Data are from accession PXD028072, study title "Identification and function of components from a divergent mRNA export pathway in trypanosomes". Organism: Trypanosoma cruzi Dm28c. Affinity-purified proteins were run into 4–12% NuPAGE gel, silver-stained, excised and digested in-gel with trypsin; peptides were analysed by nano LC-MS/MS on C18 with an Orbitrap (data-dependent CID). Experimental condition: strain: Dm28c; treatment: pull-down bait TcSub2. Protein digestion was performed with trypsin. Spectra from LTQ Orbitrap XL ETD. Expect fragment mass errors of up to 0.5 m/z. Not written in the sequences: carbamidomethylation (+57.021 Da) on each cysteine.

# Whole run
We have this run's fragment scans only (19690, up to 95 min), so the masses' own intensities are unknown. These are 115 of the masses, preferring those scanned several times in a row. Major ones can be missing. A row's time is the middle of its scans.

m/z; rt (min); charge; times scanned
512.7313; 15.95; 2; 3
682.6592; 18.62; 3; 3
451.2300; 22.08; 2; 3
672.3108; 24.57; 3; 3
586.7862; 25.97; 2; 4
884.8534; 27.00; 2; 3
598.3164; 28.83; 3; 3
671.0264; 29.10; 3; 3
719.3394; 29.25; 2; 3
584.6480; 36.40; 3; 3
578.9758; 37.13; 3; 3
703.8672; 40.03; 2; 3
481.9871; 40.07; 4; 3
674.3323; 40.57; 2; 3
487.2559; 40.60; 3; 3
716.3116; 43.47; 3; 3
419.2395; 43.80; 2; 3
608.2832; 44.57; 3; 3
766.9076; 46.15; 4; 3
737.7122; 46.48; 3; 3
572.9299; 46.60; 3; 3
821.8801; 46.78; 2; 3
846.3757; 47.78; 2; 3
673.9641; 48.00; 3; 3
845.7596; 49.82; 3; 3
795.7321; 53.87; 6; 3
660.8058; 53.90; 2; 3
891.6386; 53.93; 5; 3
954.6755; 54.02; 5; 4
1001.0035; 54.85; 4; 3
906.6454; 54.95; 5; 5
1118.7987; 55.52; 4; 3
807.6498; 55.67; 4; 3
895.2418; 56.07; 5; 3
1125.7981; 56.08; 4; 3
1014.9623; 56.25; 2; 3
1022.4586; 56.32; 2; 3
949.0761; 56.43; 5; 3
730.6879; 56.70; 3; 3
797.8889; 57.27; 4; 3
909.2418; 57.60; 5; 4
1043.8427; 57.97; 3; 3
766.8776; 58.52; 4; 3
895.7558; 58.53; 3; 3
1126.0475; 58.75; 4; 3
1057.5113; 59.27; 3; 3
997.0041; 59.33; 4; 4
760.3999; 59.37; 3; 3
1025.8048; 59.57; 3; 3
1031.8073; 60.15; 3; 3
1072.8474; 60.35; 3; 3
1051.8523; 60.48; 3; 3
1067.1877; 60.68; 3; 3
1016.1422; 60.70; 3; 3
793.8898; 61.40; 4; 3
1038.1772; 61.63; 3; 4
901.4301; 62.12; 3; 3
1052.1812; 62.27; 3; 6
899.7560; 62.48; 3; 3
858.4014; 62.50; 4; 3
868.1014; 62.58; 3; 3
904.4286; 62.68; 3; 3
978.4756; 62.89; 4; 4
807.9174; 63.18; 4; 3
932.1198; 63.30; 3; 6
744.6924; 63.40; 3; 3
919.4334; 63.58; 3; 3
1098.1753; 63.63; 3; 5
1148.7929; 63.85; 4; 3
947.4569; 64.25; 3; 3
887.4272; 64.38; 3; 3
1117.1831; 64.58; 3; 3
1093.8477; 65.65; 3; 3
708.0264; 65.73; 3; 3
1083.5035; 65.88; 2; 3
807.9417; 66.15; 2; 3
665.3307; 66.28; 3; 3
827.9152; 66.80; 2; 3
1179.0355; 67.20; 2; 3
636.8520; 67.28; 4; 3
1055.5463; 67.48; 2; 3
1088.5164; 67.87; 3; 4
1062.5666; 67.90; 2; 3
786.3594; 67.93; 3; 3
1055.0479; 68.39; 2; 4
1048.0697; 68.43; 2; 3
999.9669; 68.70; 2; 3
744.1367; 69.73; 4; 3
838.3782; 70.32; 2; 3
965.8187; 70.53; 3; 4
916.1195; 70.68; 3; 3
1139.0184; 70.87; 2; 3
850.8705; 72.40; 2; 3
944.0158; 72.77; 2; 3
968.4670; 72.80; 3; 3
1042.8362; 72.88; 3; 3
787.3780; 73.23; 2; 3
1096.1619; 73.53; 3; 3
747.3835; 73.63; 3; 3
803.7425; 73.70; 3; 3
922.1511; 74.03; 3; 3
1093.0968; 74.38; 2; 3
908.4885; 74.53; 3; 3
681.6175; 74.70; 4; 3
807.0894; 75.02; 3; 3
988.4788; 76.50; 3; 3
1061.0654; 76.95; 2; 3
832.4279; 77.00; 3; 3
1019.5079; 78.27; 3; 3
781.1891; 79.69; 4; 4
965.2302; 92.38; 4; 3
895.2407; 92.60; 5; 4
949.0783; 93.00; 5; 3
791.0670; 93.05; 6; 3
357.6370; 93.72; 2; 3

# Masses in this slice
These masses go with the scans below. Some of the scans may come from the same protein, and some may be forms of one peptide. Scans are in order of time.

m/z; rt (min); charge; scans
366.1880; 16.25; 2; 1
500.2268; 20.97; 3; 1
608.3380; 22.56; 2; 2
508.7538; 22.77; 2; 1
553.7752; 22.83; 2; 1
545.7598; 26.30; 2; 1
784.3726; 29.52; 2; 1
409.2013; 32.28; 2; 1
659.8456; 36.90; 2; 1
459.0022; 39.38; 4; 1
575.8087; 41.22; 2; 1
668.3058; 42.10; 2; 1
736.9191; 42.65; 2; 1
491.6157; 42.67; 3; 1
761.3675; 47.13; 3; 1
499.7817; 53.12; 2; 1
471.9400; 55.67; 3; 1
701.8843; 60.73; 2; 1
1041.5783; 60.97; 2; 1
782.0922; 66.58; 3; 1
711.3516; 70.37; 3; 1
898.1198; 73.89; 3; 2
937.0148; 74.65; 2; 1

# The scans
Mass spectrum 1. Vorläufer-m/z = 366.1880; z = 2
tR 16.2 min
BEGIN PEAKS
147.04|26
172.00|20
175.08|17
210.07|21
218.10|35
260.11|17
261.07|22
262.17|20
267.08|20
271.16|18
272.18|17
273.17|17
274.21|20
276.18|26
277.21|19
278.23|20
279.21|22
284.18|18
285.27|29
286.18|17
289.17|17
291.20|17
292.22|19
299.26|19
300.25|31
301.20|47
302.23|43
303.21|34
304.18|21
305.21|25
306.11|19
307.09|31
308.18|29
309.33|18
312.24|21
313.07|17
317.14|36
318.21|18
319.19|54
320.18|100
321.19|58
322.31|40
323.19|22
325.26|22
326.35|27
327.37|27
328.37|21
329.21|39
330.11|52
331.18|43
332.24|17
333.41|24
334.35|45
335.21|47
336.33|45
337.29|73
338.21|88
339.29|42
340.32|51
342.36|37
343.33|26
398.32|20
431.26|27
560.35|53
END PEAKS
Matches:
1. GNENVAK [0.85]
2. another sequence or form [0.15]
Matched peaks: 147.04 = y1+, 172.00 = b2+, 218.10 = y2+, 273.17 = a3+, 284.18 = b3-NH3+, 301.20 = b3+, 317.14 = y3+, 431.26 = y4+, 560.35 = y5+

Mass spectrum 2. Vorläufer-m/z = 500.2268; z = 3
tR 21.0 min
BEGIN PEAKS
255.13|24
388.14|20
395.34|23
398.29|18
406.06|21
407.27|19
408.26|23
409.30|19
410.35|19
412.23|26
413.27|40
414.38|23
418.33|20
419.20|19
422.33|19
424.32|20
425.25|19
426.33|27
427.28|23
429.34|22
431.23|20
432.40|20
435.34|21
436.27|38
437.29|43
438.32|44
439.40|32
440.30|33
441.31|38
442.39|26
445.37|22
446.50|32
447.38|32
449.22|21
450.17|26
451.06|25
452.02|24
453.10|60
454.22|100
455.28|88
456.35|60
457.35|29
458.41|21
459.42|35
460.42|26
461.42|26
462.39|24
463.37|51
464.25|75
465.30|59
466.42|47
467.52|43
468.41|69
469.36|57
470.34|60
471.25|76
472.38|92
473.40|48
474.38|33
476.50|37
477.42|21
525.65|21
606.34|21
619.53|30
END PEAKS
Matches: no peptide assigned

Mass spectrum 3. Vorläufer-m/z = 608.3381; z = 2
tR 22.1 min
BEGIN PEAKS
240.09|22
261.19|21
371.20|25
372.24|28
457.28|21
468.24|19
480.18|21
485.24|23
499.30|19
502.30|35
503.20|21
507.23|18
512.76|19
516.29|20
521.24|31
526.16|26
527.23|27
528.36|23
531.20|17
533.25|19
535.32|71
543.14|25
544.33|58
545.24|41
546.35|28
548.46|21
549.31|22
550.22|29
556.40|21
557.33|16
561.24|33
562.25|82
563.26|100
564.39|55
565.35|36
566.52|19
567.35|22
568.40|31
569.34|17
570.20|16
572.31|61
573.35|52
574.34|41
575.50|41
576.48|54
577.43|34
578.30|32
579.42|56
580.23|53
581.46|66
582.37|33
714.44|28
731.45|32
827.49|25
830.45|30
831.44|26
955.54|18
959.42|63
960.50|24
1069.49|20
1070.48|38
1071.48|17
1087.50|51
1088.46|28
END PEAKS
Matches:
1. KQEVQTLQNK [0.99]
Matched peaks: 240.09 = b2-NH3+, 261.19 = y2+, 371.20 = y3-H2O+, 372.24 = y3-NH3+, 457.28 = a4+, 468.24 = b4-NH3+, 480.18 = y8++, 485.24 = b4+, 502.30 = y4+, 544.33 = y9++, 714.44 = b6+, 731.45 = y6+, 827.49 = b7+, 830.45 = y7+, 955.54 = b8+, 959.42 = y8+, 960.50 = y8+ 13C, 1069.49 = b9+, 1087.50 = y9+, 1088.46 = y9+ 13C

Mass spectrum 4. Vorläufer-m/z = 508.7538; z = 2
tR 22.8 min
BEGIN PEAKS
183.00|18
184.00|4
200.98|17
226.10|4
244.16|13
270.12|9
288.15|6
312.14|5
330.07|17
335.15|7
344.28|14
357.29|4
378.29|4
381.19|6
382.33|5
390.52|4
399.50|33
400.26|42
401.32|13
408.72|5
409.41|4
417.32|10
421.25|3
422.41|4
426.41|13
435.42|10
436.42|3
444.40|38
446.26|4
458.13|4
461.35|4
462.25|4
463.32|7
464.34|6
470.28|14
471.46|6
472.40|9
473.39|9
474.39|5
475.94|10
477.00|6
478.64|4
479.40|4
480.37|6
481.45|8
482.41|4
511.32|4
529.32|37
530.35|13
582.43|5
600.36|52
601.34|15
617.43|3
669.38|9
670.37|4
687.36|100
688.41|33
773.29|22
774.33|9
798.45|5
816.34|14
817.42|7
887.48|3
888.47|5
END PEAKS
Matches:
1. (+42.01)-SAESAERPK [0.99]
Matched peaks: 183.00 = b2-H2O+, 200.98 = b2+, 226.10 = y2-H2O+, 244.16 = y2+, 312.14 = b3-H2O+, 330.07 = b3+, 344.28 = y6++, 400.26 = y3+, 401.32 = y3+ 13C, 408.72 = y7++, 444.40 = y8++, 511.32 = y4-H2O+, 529.32 = y4+, 530.35 = y4+ 13C, 600.36 = y5+, 601.34 = y5+ 13C, 669.38 = y6-H2O+, 687.36 = y6+, 688.41 = y6+ 13C, 773.29 = b7+, 774.33 = b7+ 13C, 798.45 = y7-H2O+, 816.34 = y7+, 817.42 = y7+ 13C, 887.48 = y8+

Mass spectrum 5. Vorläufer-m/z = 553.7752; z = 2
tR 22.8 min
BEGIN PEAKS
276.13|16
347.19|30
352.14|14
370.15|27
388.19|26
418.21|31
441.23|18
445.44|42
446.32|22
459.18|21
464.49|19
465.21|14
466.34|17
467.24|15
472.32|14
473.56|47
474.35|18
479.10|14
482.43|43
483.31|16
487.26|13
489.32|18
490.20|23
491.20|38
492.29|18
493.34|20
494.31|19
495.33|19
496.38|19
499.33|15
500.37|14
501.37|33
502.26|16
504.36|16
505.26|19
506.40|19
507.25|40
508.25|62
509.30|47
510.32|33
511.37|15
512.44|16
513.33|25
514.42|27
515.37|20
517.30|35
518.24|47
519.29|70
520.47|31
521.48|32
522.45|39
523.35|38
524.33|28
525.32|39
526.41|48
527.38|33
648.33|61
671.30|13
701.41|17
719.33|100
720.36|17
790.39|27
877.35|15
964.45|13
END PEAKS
Matches:
1. AASSAAETAATR [0.99]
Matched peaks: 276.13 = y2+, 347.19 = y3+, 370.15 = b5-H2O+, 388.19 = b5+, 418.21 = y4+, 441.23 = b6-H2O+, 459.18 = b6+, 518.24 = y11++, 519.29 = y5+, 520.47 = y5+ 13C, 648.33 = y6+, 671.30 = b8-H2O+, 719.33 = y7+, 720.36 = y7+ 13C, 790.39 = y8+, 877.35 = y9+, 964.45 = y10+

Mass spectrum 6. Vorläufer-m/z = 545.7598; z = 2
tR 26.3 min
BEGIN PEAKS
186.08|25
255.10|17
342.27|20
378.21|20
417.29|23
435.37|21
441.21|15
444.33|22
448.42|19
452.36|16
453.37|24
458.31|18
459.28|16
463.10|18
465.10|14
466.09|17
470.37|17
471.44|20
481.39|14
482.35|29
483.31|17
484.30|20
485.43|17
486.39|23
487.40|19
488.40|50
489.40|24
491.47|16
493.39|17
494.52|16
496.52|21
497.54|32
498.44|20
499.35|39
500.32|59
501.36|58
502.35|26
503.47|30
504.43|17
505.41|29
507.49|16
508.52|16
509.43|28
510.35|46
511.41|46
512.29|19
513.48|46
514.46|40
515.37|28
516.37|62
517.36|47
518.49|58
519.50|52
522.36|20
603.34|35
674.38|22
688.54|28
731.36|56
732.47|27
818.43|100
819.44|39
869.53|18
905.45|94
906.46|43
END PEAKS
Matches:
1. NASSGADAIER [0.99]
Matched peaks: 186.08 = b2+, 255.10 = b3-H2O+, 342.27 = b4-H2O+, 417.29 = y3+, 453.37 = y9++, 488.40 = y4+, 603.34 = y5+, 674.38 = y6+, 731.36 = y7+, 732.47 = y7+ 13C, 818.43 = y8+, 819.44 = y8+ 13C, 905.45 = y9+, 906.46 = y9+ 13C

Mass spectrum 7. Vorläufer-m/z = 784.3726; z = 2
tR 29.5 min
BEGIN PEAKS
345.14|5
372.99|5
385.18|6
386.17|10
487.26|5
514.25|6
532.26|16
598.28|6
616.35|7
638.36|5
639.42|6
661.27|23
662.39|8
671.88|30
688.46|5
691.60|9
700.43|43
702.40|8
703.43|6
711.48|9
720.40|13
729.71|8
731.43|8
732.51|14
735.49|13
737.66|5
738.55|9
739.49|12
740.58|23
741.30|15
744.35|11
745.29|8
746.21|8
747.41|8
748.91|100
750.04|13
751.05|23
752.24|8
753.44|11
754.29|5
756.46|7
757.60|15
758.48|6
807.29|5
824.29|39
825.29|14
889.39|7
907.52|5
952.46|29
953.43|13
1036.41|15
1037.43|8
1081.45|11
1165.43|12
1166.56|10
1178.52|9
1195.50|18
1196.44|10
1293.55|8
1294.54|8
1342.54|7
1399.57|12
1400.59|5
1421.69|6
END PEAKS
Matches:
1. APGFNEKYEEQQK [0.99]
Matched peaks: 345.14 = a4+, 372.99 = b4+, 385.18 = y3-H2O+, 386.17 = y3-NH3+, 487.26 = b5+, 514.25 = y4-H2O+, 532.26 = y4+, 616.35 = b6+, 661.27 = y5+, 662.39 = y5+ 13C, 671.88 = y10++, 700.43 = y11++, 711.48 = b12++, 744.35 = b7+, 748.91 = y12++, 807.29 = y6-NH3+, 824.29 = y6+, 825.29 = y6+ 13C, 889.39 = b8-H2O+, 907.52 = b8+, 952.46 = y7+, 953.43 = y7+ 13C, 1036.41 = b9+, 1037.43 = b9+ 13C, 1081.45 = y8+, 1165.43 = b10+, 1166.56 = b10+ 13C, 1178.52 = y9-NH3+, 1195.50 = y9+, 1196.44 = y9+ 13C, 1293.55 = b11+, 1342.54 = y10+, 1399.57 = y11+, 1400.59 = y11+ 13C, 1421.69 = b12+

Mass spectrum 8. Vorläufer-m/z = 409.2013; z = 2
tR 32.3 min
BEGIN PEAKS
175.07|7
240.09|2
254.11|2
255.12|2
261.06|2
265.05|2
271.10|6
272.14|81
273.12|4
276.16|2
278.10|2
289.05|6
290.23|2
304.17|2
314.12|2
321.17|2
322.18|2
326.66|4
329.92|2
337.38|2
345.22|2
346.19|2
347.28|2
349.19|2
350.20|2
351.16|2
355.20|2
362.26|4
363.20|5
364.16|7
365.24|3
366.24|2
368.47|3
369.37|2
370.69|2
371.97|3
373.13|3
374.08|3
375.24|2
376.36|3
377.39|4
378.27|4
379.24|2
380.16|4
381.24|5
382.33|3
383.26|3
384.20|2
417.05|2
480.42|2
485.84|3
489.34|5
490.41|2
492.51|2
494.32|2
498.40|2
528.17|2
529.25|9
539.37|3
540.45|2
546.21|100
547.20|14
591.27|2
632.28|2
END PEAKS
Matches: unassigned

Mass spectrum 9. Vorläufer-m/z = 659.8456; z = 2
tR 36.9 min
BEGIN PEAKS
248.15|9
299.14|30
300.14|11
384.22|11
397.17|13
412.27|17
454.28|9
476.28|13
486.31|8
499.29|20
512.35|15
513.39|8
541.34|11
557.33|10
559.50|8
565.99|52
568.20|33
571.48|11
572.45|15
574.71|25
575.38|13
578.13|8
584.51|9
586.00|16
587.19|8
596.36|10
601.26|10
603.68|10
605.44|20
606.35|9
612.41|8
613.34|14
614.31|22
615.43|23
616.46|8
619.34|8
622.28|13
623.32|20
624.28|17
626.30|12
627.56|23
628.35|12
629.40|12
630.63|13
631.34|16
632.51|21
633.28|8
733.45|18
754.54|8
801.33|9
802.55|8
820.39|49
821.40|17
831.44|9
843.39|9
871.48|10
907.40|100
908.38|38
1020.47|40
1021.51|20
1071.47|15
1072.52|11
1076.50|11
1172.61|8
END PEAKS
Matches:
1. GLQISSQEEVTK [0.99]
Matched peaks: 248.15 = y2+, 299.14 = b3+, 384.22 = a4+, 412.27 = b4+, 454.28 = y8++, 476.28 = y4+, 499.29 = b5+, 565.99 = y10-H2O++, 568.20 = b6-H2O+, 605.44 = y5+, 606.35 = y5+ 13C, 631.34 = y11++, 733.45 = y6+, 820.39 = y7+, 821.40 = y7+ 13C, 843.39 = b8+, 907.40 = y8+, 908.38 = y8+ 13C, 1020.47 = y9+, 1021.51 = y9+ 13C, 1071.47 = b10+, 1072.52 = b10+ 13C, 1172.61 = b11+

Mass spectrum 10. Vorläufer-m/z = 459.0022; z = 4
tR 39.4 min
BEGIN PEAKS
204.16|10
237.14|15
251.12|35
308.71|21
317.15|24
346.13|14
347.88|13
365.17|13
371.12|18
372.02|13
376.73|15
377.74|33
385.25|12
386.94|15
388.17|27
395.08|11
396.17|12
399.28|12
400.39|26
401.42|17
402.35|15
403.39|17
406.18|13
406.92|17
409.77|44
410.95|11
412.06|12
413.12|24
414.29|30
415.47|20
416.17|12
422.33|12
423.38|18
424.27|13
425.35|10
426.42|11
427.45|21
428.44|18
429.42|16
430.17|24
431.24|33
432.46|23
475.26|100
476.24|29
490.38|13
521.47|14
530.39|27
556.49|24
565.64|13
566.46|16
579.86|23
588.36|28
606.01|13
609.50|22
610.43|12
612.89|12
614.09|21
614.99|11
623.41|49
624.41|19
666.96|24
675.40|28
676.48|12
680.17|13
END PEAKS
Matches:
1. HLLHDGEKEVSISALGK [0.99]
Matched peaks: 204.16 = y2+, 251.12 = b2+, 317.15 = y3+, 388.17 = y4+ or y8++, 475.26 = y5+, 476.24 = y5+ 13C, 530.39 = b9++, 579.86 = b10++, 588.36 = y6+, 609.50 = y12++, 623.41 = b11++, 666.96 = y13++, 675.40 = y7+, 676.48 = y7+ 13C

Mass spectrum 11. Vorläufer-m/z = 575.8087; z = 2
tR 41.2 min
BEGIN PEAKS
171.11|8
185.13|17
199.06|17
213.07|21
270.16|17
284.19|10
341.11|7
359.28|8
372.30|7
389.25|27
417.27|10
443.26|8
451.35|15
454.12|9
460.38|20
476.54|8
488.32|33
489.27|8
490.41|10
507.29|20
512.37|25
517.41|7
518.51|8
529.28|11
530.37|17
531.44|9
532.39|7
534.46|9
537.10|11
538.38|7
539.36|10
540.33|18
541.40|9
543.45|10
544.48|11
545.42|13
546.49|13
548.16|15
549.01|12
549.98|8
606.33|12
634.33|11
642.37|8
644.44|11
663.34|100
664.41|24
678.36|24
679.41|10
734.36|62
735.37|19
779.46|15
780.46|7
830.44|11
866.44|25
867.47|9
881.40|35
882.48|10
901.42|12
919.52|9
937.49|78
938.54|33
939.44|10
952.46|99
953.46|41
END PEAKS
Matches:
1. VVAFAGVDSASK [0.99]
Matched peaks: 171.11 = a2+, 199.06 = b2+, 270.16 = b3+, 389.25 = a4+, 417.27 = b4+, 460.38 = a5+, 488.32 = b5+, 507.29 = y5+, 545.42 = b6+, 606.33 = y6+, 644.44 = b7+, 663.34 = y7+, 664.41 = y7+ 13C, 734.36 = y8+, 735.37 = y8+ 13C, 881.40 = y9+, 882.48 = y9+ 13C, 952.46 = y10+, 953.46 = y10+ 13C

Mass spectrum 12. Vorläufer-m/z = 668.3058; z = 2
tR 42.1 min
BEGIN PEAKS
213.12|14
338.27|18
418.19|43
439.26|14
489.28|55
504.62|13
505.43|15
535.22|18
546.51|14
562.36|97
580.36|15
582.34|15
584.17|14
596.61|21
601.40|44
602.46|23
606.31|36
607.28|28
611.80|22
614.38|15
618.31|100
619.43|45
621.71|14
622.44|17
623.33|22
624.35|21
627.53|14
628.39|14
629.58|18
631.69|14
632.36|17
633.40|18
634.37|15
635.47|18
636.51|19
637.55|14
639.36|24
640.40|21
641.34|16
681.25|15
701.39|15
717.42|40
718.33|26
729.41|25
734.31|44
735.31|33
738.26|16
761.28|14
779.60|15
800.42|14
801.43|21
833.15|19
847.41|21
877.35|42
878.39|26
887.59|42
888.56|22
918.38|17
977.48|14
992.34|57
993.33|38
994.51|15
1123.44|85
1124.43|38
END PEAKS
Matches:
1. LVMDCVEAGADR [0.99]
Matched peaks: 213.12 = b2+, 418.19 = y4+, 439.26 = y8++, 489.28 = y5+, 562.36 = y10++, 611.80 = y11++, 618.31 = y6+, 619.43 = y6+ 13C, 717.42 = y7+, 847.41 = b7+, 877.35 = y8+, 878.39 = y8+ 13C, 918.38 = b8+, 992.34 = y9+, 993.33 = y9+ 13C, 1123.44 = y10+, 1124.43 = y10+ 13C

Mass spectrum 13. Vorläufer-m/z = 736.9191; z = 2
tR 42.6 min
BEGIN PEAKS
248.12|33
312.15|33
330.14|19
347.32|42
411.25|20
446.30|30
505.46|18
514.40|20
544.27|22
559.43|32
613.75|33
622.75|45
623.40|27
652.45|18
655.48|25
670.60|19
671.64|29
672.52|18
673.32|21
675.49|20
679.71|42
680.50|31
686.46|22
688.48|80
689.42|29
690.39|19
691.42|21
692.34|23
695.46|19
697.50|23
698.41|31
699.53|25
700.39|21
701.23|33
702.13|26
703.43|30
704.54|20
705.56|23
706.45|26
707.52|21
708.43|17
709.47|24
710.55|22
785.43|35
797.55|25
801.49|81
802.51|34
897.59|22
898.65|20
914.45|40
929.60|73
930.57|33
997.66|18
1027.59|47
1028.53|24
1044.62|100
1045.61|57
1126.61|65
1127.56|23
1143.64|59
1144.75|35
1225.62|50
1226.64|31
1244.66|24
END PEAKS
Matches:
1. NNTVDKIEIVVTK [0.99]
Matched peaks: 248.12 = y2+, 312.15 = b3-H2O+, 330.14 = b3+, 347.32 = y3+, 411.25 = b4-H2O+, 446.30 = y4+, 544.27 = b5+, 559.43 = y5+, 688.48 = y6+, 689.42 = y6+ 13C, 785.43 = b7+, 801.49 = y7+, 802.51 = y7+ 13C, 914.45 = b8+, 929.60 = y8+, 930.57 = y8+ 13C, 1027.59 = b9+, 1028.53 = b9+ 13C, 1044.62 = y9+, 1045.61 = y9+ 13C, 1126.61 = b10+, 1127.56 = b10+ 13C, 1143.64 = y10+, 1144.75 = y10+ 13C, 1225.62 = b11+, 1226.64 = b11+ 13C, 1244.66 = y11+

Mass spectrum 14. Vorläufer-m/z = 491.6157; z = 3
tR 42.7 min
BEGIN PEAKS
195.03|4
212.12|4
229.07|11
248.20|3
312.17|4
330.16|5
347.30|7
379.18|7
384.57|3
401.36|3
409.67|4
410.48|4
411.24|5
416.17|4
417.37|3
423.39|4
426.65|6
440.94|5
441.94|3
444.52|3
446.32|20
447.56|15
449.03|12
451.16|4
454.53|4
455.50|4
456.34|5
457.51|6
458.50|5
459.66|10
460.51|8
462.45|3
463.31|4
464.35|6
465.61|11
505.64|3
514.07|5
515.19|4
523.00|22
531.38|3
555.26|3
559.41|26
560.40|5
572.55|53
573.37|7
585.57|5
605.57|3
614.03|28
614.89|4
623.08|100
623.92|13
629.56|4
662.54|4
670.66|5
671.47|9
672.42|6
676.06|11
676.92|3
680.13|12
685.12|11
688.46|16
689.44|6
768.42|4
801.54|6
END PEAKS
Same neutral mass as scan 13, in a different charge state and at about the same time. The peaks in common include scan 13's b3+, y2+, y3+, y4+, y5+, y6+ and y7+.
Matches:
1. NNTVDKIEIVVTK [0.99]
Matched peaks: 212.12 = b2-NH3+, 229.07 = b2+, 248.20 = y2+, 312.17 = b3-H2O+, 330.16 = b3+, 347.30 = y3+, 411.24 = b4-H2O+, 446.32 = y4+, 465.61 = y8++, 523.00 = y9++, 559.41 = y5+, 560.40 = y5+ 13C, 572.55 = y10++, 623.08 = y11++, 680.13 = y12++, 688.46 = y6+, 689.44 = y6+ 13C, 801.54 = y7+

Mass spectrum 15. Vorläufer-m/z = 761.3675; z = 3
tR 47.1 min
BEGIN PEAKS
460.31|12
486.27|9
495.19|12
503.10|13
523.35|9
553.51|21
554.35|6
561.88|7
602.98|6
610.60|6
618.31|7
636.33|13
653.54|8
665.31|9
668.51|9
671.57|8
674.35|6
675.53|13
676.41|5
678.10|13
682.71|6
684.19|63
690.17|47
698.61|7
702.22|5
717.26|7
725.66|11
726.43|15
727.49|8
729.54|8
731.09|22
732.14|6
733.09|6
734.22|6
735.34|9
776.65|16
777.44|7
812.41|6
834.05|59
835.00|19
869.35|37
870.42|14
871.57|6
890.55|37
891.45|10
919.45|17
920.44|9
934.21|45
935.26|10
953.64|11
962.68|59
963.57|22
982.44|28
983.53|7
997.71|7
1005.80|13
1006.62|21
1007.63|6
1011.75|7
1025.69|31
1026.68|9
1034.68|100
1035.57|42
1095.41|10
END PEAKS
Matches:
1. DVGSGSLDTTEDTPGNHLPLTR [0.99]
Matched peaks: 486.27 = y4+, 503.10 = b6+ or y9++, 553.51 = y10++, 675.53 = y12++, 690.17 = y20+++, 776.65 = y14++, 834.05 = y15++, 890.55 = y16++, 934.21 = y17++, 962.68 = y18++, 1034.68 = y20++

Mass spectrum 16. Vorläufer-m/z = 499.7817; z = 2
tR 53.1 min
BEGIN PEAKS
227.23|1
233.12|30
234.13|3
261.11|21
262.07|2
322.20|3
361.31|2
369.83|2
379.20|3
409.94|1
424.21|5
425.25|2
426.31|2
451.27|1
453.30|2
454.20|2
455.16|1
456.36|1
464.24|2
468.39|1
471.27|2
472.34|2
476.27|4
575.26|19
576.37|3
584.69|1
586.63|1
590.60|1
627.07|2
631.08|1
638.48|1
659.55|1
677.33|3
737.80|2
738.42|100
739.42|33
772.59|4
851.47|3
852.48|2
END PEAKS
Matches:
1. FLYVDITK [0.99]
Matched peaks: 233.12 = a2+, 261.11 = b2+, 369.83 = y6++, 424.21 = b3+, 425.25 = b3+ 13C, 476.27 = y4+, 575.26 = y5+, 576.37 = y5+ 13C, 738.42 = y6+, 739.42 = y6+ 13C, 851.47 = y7+

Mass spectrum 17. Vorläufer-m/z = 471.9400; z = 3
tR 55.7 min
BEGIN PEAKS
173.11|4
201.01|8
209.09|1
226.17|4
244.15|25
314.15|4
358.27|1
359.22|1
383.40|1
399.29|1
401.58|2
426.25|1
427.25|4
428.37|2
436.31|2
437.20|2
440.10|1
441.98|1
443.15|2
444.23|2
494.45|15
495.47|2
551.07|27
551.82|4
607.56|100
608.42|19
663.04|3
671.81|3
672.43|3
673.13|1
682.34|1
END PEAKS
Matches:
1. AELLSVVEELRR [0.95]
Matched peaks: 173.11 = a2+, 201.01 = b2+, 444.23 = y3+, 494.45 = y8++, 551.07 = y9++, 607.56 = y10++, 663.04 = y11-H2O++, 671.81 = y11++

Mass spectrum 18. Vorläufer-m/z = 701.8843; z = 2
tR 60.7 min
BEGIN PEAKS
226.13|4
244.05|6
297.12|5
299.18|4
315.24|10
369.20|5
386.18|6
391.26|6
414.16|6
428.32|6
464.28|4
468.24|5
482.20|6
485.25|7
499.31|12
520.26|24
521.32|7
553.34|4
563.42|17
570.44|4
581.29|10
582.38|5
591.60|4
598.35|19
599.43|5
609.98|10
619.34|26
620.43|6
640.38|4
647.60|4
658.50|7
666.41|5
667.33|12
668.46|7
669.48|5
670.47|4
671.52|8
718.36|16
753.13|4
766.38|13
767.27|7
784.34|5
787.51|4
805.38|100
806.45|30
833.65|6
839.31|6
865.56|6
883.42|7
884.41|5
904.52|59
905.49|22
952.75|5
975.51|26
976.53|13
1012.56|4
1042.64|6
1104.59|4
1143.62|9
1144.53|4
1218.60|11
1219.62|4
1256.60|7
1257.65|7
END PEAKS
Matches:
1. AINEAVSVVEMLK [0.99]
Matched peaks: 299.18 = b3+, 391.26 = y3+, 428.32 = b4+, 482.20 = b5-NH3+, 499.31 = b5+, 520.26 = y4+, 521.32 = y4+ 13C, 581.29 = b6-NH3+, 582.38 = b6-NH3+ 13C, 598.35 = b6+, 599.43 = b6+ 13C, 609.98 = y11++, 619.34 = y5+, 620.43 = y5+ 13C, 666.41 = y12++, 667.33 = b7-H2O+, 718.36 = y6+, 766.38 = b8-H2O+, 767.27 = b8-H2O+ 13C, 784.34 = b8+, 787.51 = y7-H2O+, 805.38 = y7+, 806.45 = y7+ 13C, 865.56 = b9-H2O+, 883.42 = b9+, 904.52 = y8+, 905.49 = y8+ 13C, 975.51 = y9+, 976.53 = y9+ 13C, 1012.56 = b10+, 1104.59 = y10+, 1143.62 = b11+, 1144.53 = b11+ 13C, 1218.60 = y11+, 1219.62 = y11+ 13C, 1256.60 = b12+, 1257.65 = b12+ 13C

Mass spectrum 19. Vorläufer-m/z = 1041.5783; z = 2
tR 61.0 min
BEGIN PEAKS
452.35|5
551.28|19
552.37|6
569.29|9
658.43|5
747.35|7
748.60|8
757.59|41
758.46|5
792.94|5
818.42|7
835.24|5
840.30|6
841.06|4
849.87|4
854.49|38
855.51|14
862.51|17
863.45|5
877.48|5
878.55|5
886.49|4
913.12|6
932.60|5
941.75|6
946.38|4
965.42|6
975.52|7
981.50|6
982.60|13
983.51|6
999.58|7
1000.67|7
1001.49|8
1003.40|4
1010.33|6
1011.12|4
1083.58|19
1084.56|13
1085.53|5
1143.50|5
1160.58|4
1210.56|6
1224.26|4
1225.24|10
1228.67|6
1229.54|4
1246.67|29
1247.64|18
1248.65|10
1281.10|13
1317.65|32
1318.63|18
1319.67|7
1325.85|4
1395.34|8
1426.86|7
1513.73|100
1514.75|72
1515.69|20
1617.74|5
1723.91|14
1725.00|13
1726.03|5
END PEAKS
Matches:
1. VTGTPIPVAYTQPESLLAPK [0.99]
Matched peaks: 551.28 = b6-H2O+, 552.37 = b6-H2O+ 13C, 569.29 = b6+, 747.35 = b8-H2O+, 748.60 = y14-H2O++, 757.59 = y14++ or y7+, 818.42 = b9-H2O+, 854.49 = y8+, 855.51 = y8+ 13C, 862.51 = y16++, 913.12 = y17++, 941.75 = y18++, 965.42 = y9-NH3+, 981.50 = b10-H2O+, 982.60 = y9+, 983.51 = y9+ 13C, 999.58 = b10+, 1083.58 = y10+, 1084.56 = y10+ 13C, 1210.56 = b12-H2O+, 1246.67 = y11+, 1247.64 = y11+ 13C, 1317.65 = y12+, 1318.63 = y12+ 13C, 1513.73 = y14+, 1514.75 = y14+ 13C, 1723.91 = y16+, 1725.00 = y16+ 13C

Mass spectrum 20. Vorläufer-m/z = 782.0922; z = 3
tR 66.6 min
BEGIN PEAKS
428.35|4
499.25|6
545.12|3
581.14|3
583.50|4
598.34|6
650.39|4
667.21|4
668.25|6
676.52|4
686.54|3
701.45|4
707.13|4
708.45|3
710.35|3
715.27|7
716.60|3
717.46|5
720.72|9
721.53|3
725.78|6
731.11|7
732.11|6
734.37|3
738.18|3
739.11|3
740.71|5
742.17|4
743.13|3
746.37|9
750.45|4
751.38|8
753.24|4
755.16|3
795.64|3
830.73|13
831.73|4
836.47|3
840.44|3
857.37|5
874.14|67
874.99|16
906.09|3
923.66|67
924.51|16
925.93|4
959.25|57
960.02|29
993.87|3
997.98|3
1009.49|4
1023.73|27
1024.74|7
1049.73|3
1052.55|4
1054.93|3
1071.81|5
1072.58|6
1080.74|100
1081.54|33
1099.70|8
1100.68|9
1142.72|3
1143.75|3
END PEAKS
Compared with scan 18, this peptide measures about 941.50 Da heavier. Shared peaks include that scan's b4+, b5+ and b6+. Shifted by that mass, divided by the ion's charge: scan 18's y11++ to 1080.74 (y19++ here).
Matches:
1. AINEAVSVVEMLKDQQMVLVK [0.99]
Matched peaks: 428.35 = b4+, 499.25 = b5+, 598.34 = b6+, 717.46 = y6+, 720.72 = y19+++, 830.73 = y14++, 874.14 = y15++, 923.66 = y16++, 959.25 = y17++, 1023.73 = y18++, 1080.74 = y19++, 1099.70 = b20++

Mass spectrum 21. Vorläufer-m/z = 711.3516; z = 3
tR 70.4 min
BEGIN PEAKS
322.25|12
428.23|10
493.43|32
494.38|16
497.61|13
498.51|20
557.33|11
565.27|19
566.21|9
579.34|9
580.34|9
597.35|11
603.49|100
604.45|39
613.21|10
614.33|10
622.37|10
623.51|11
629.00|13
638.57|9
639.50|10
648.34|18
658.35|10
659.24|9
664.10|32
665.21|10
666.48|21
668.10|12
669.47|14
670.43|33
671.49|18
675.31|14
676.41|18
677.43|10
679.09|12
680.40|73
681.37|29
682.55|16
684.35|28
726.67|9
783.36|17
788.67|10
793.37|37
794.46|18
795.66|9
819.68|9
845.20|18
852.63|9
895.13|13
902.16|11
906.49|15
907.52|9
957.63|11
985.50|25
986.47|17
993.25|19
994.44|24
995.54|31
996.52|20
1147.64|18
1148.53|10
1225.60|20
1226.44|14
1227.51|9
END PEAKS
Matches: no confident match

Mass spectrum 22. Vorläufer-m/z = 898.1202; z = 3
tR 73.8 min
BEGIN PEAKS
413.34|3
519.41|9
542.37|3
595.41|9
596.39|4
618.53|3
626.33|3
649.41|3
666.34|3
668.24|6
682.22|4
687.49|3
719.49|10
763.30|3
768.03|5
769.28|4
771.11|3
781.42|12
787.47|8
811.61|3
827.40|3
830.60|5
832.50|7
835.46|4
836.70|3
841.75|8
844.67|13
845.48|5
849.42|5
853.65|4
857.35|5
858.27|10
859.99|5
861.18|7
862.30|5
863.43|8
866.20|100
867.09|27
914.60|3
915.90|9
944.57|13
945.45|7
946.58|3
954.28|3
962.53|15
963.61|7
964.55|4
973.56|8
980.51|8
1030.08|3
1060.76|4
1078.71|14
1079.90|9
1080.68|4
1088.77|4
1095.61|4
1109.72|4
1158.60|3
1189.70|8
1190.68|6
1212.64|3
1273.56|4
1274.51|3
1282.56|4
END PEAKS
Matches:
1. YSVAIDDVVPVTDEPEMLTVMQLK [0.99]
Matched peaks: 519.41 = y4+, 595.41 = y10++, 618.53 = y5+, 649.41 = b6+, 719.49 = y6+, 768.03 = y13++, 832.50 = y7+, 863.43 = b8+, 866.20 = y15++, 915.90 = y16++, 944.57 = b9-H2O+, 945.45 = b9-H2O+ 13C, 962.53 = b9+, 1078.71 = b20-H2O++, 1158.60 = b11+, 1189.70 = y10+, 1190.68 = y10+ 13C

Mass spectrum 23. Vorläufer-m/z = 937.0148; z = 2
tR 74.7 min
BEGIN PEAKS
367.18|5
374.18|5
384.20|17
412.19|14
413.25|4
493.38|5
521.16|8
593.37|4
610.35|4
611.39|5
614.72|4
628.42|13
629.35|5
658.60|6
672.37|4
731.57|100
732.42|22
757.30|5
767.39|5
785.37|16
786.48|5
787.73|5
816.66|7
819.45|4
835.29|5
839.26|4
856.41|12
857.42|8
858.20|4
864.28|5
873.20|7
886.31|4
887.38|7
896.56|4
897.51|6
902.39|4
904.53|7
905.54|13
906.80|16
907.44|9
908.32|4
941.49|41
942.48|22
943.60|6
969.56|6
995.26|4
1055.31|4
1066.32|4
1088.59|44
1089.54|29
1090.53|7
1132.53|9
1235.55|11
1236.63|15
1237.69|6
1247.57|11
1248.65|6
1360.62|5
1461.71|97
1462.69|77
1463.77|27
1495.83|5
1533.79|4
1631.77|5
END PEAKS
Matches:
1. GALGLPEFFPTDQLLVR [0.98]
Matched peaks: 384.20 = a5+, 412.19 = b5+, 413.25 = b5+ 13C, 611.39 = y5-NH3+, 628.42 = y5+, 629.35 = y5+ 13C, 731.57 = y12++, 767.39 = b8-H2O+, 785.37 = b8+, 786.48 = b8+ 13C, 904.53 = a9+, 941.49 = y8+, 942.48 = y8+ 13C, 1088.59 = y9+, 1089.54 = y9+ 13C, 1235.55 = y10+, 1461.71 = y12+, 1462.69 = y12+ 13C, 1631.77 = y14+

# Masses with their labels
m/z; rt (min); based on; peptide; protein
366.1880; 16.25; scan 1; GNENVAK; DNA/RNA-binding protein Alba-like domain-containing protein (A0A2V2V474)
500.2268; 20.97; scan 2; not assigned; -
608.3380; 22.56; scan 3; KQEVQTLQNK; Uncharacterized protein (A0A2V2VCJ8)
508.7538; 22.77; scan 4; (+42.01)-SAESAERPK; DNA/RNA-binding protein Alba-like domain-containing protein (A0A2V2V474)
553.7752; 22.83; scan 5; AASSAAETAATR; Mitochondrial DNA polymerase I protein C (A0A2V2WHZ8)
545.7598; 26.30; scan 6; NASSGADAIER; Mitochondrial DNA polymerase I protein C (A0A2V2WHZ8)
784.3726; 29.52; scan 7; APGFNEKYEEQQK; DNA/RNA-binding protein Alba-like domain-containing protein (A0A2V2V474)
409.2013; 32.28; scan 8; not assigned; -
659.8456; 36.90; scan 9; GLQISSQEEVTK; Mitochondrial DNA polymerase I protein C (A0A2V2WHZ8)
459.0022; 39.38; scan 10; HLLHDGEKEVSISALGK; DNA/RNA-binding protein Alba-like domain-containing protein (A0A2V2V474)
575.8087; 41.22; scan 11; VVAFAGVDSASK; Uncharacterized protein (A0A2V2VCJ8)
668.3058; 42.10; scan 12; LVMDCVEAGADR; Mitochondrial DNA polymerase I protein C (A0A2V2WHZ8)
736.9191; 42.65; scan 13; NNTVDKIEIVVTK; DNA/RNA-binding protein Alba-like domain-containing protein (A0A2V2V474)
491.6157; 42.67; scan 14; NNTVDKIEIVVTK; DNA/RNA-binding protein Alba-like domain-containing protein (A0A2V2V474)
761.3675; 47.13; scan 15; DVGSGSLDTTEDTPGNHLPLTR; Uncharacterized protein (A0A2V2VCJ8)
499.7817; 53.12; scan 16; FLYVDITK; DNA/RNA-binding protein Alba-like domain-containing protein (A0A2V2V474)
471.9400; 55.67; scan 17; AELLSVVEELRR; Uncharacterized protein (A0A2V2VCJ8)
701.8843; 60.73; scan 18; AINEAVSVVEMLK; DNA/RNA-binding protein Alba-like domain-containing protein (A0A2V2V474)
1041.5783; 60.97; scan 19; VTGTPIPVAYTQPESLLAPK; Mitochondrial DNA polymerase I protein C (A0A2V2WHZ8)
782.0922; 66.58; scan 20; AINEAVSVVEMLKDQQMVLVK; DNA/RNA-binding protein Alba-like domain-containing protein (A0A2V2V474)
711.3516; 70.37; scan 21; not assigned; -
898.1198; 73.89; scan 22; YSVAIDDVVPVTDEPEMLTVMQLK; Mitochondrial DNA polymerase I protein C (A0A2V2WHZ8)
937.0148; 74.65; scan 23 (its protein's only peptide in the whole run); GALGLPEFFPTDQLLVR; SAM-dependent MTase RsmB/NOP-type domain-containing protein (V5BSK4) (rests on one peptide)

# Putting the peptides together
- Scans 1, 4, 7, 10, 13, 14, 16, 18 and 20: 8 peptides of DNA/RNA-binding protein Alba-like domain-containing protein (C4B63_51g844c, A0A2V2V474). These scans cover residues 2-10, 22-67, 81-106 and 116-122 of its 122 residues.
- Scans 3, 11, 15 and 17: 4 peptides of Uncharacterized protein (C4B63_28g179, A0A2V2VCJ8). These scans cover residues 69-80, 84-95, 115-124 and 291-312 of its 454 residues.
- Scans 5, 6, 9, 12, 19 and 22: 6 peptides of Mitochondrial DNA polymerase I protein C (C3747_101g18, A0A2V2WHZ8). These scans cover residues 83-94, 840-851, 932-951, 1027-1050, 1244-1254 and 1462-1473 of its 1621 residues.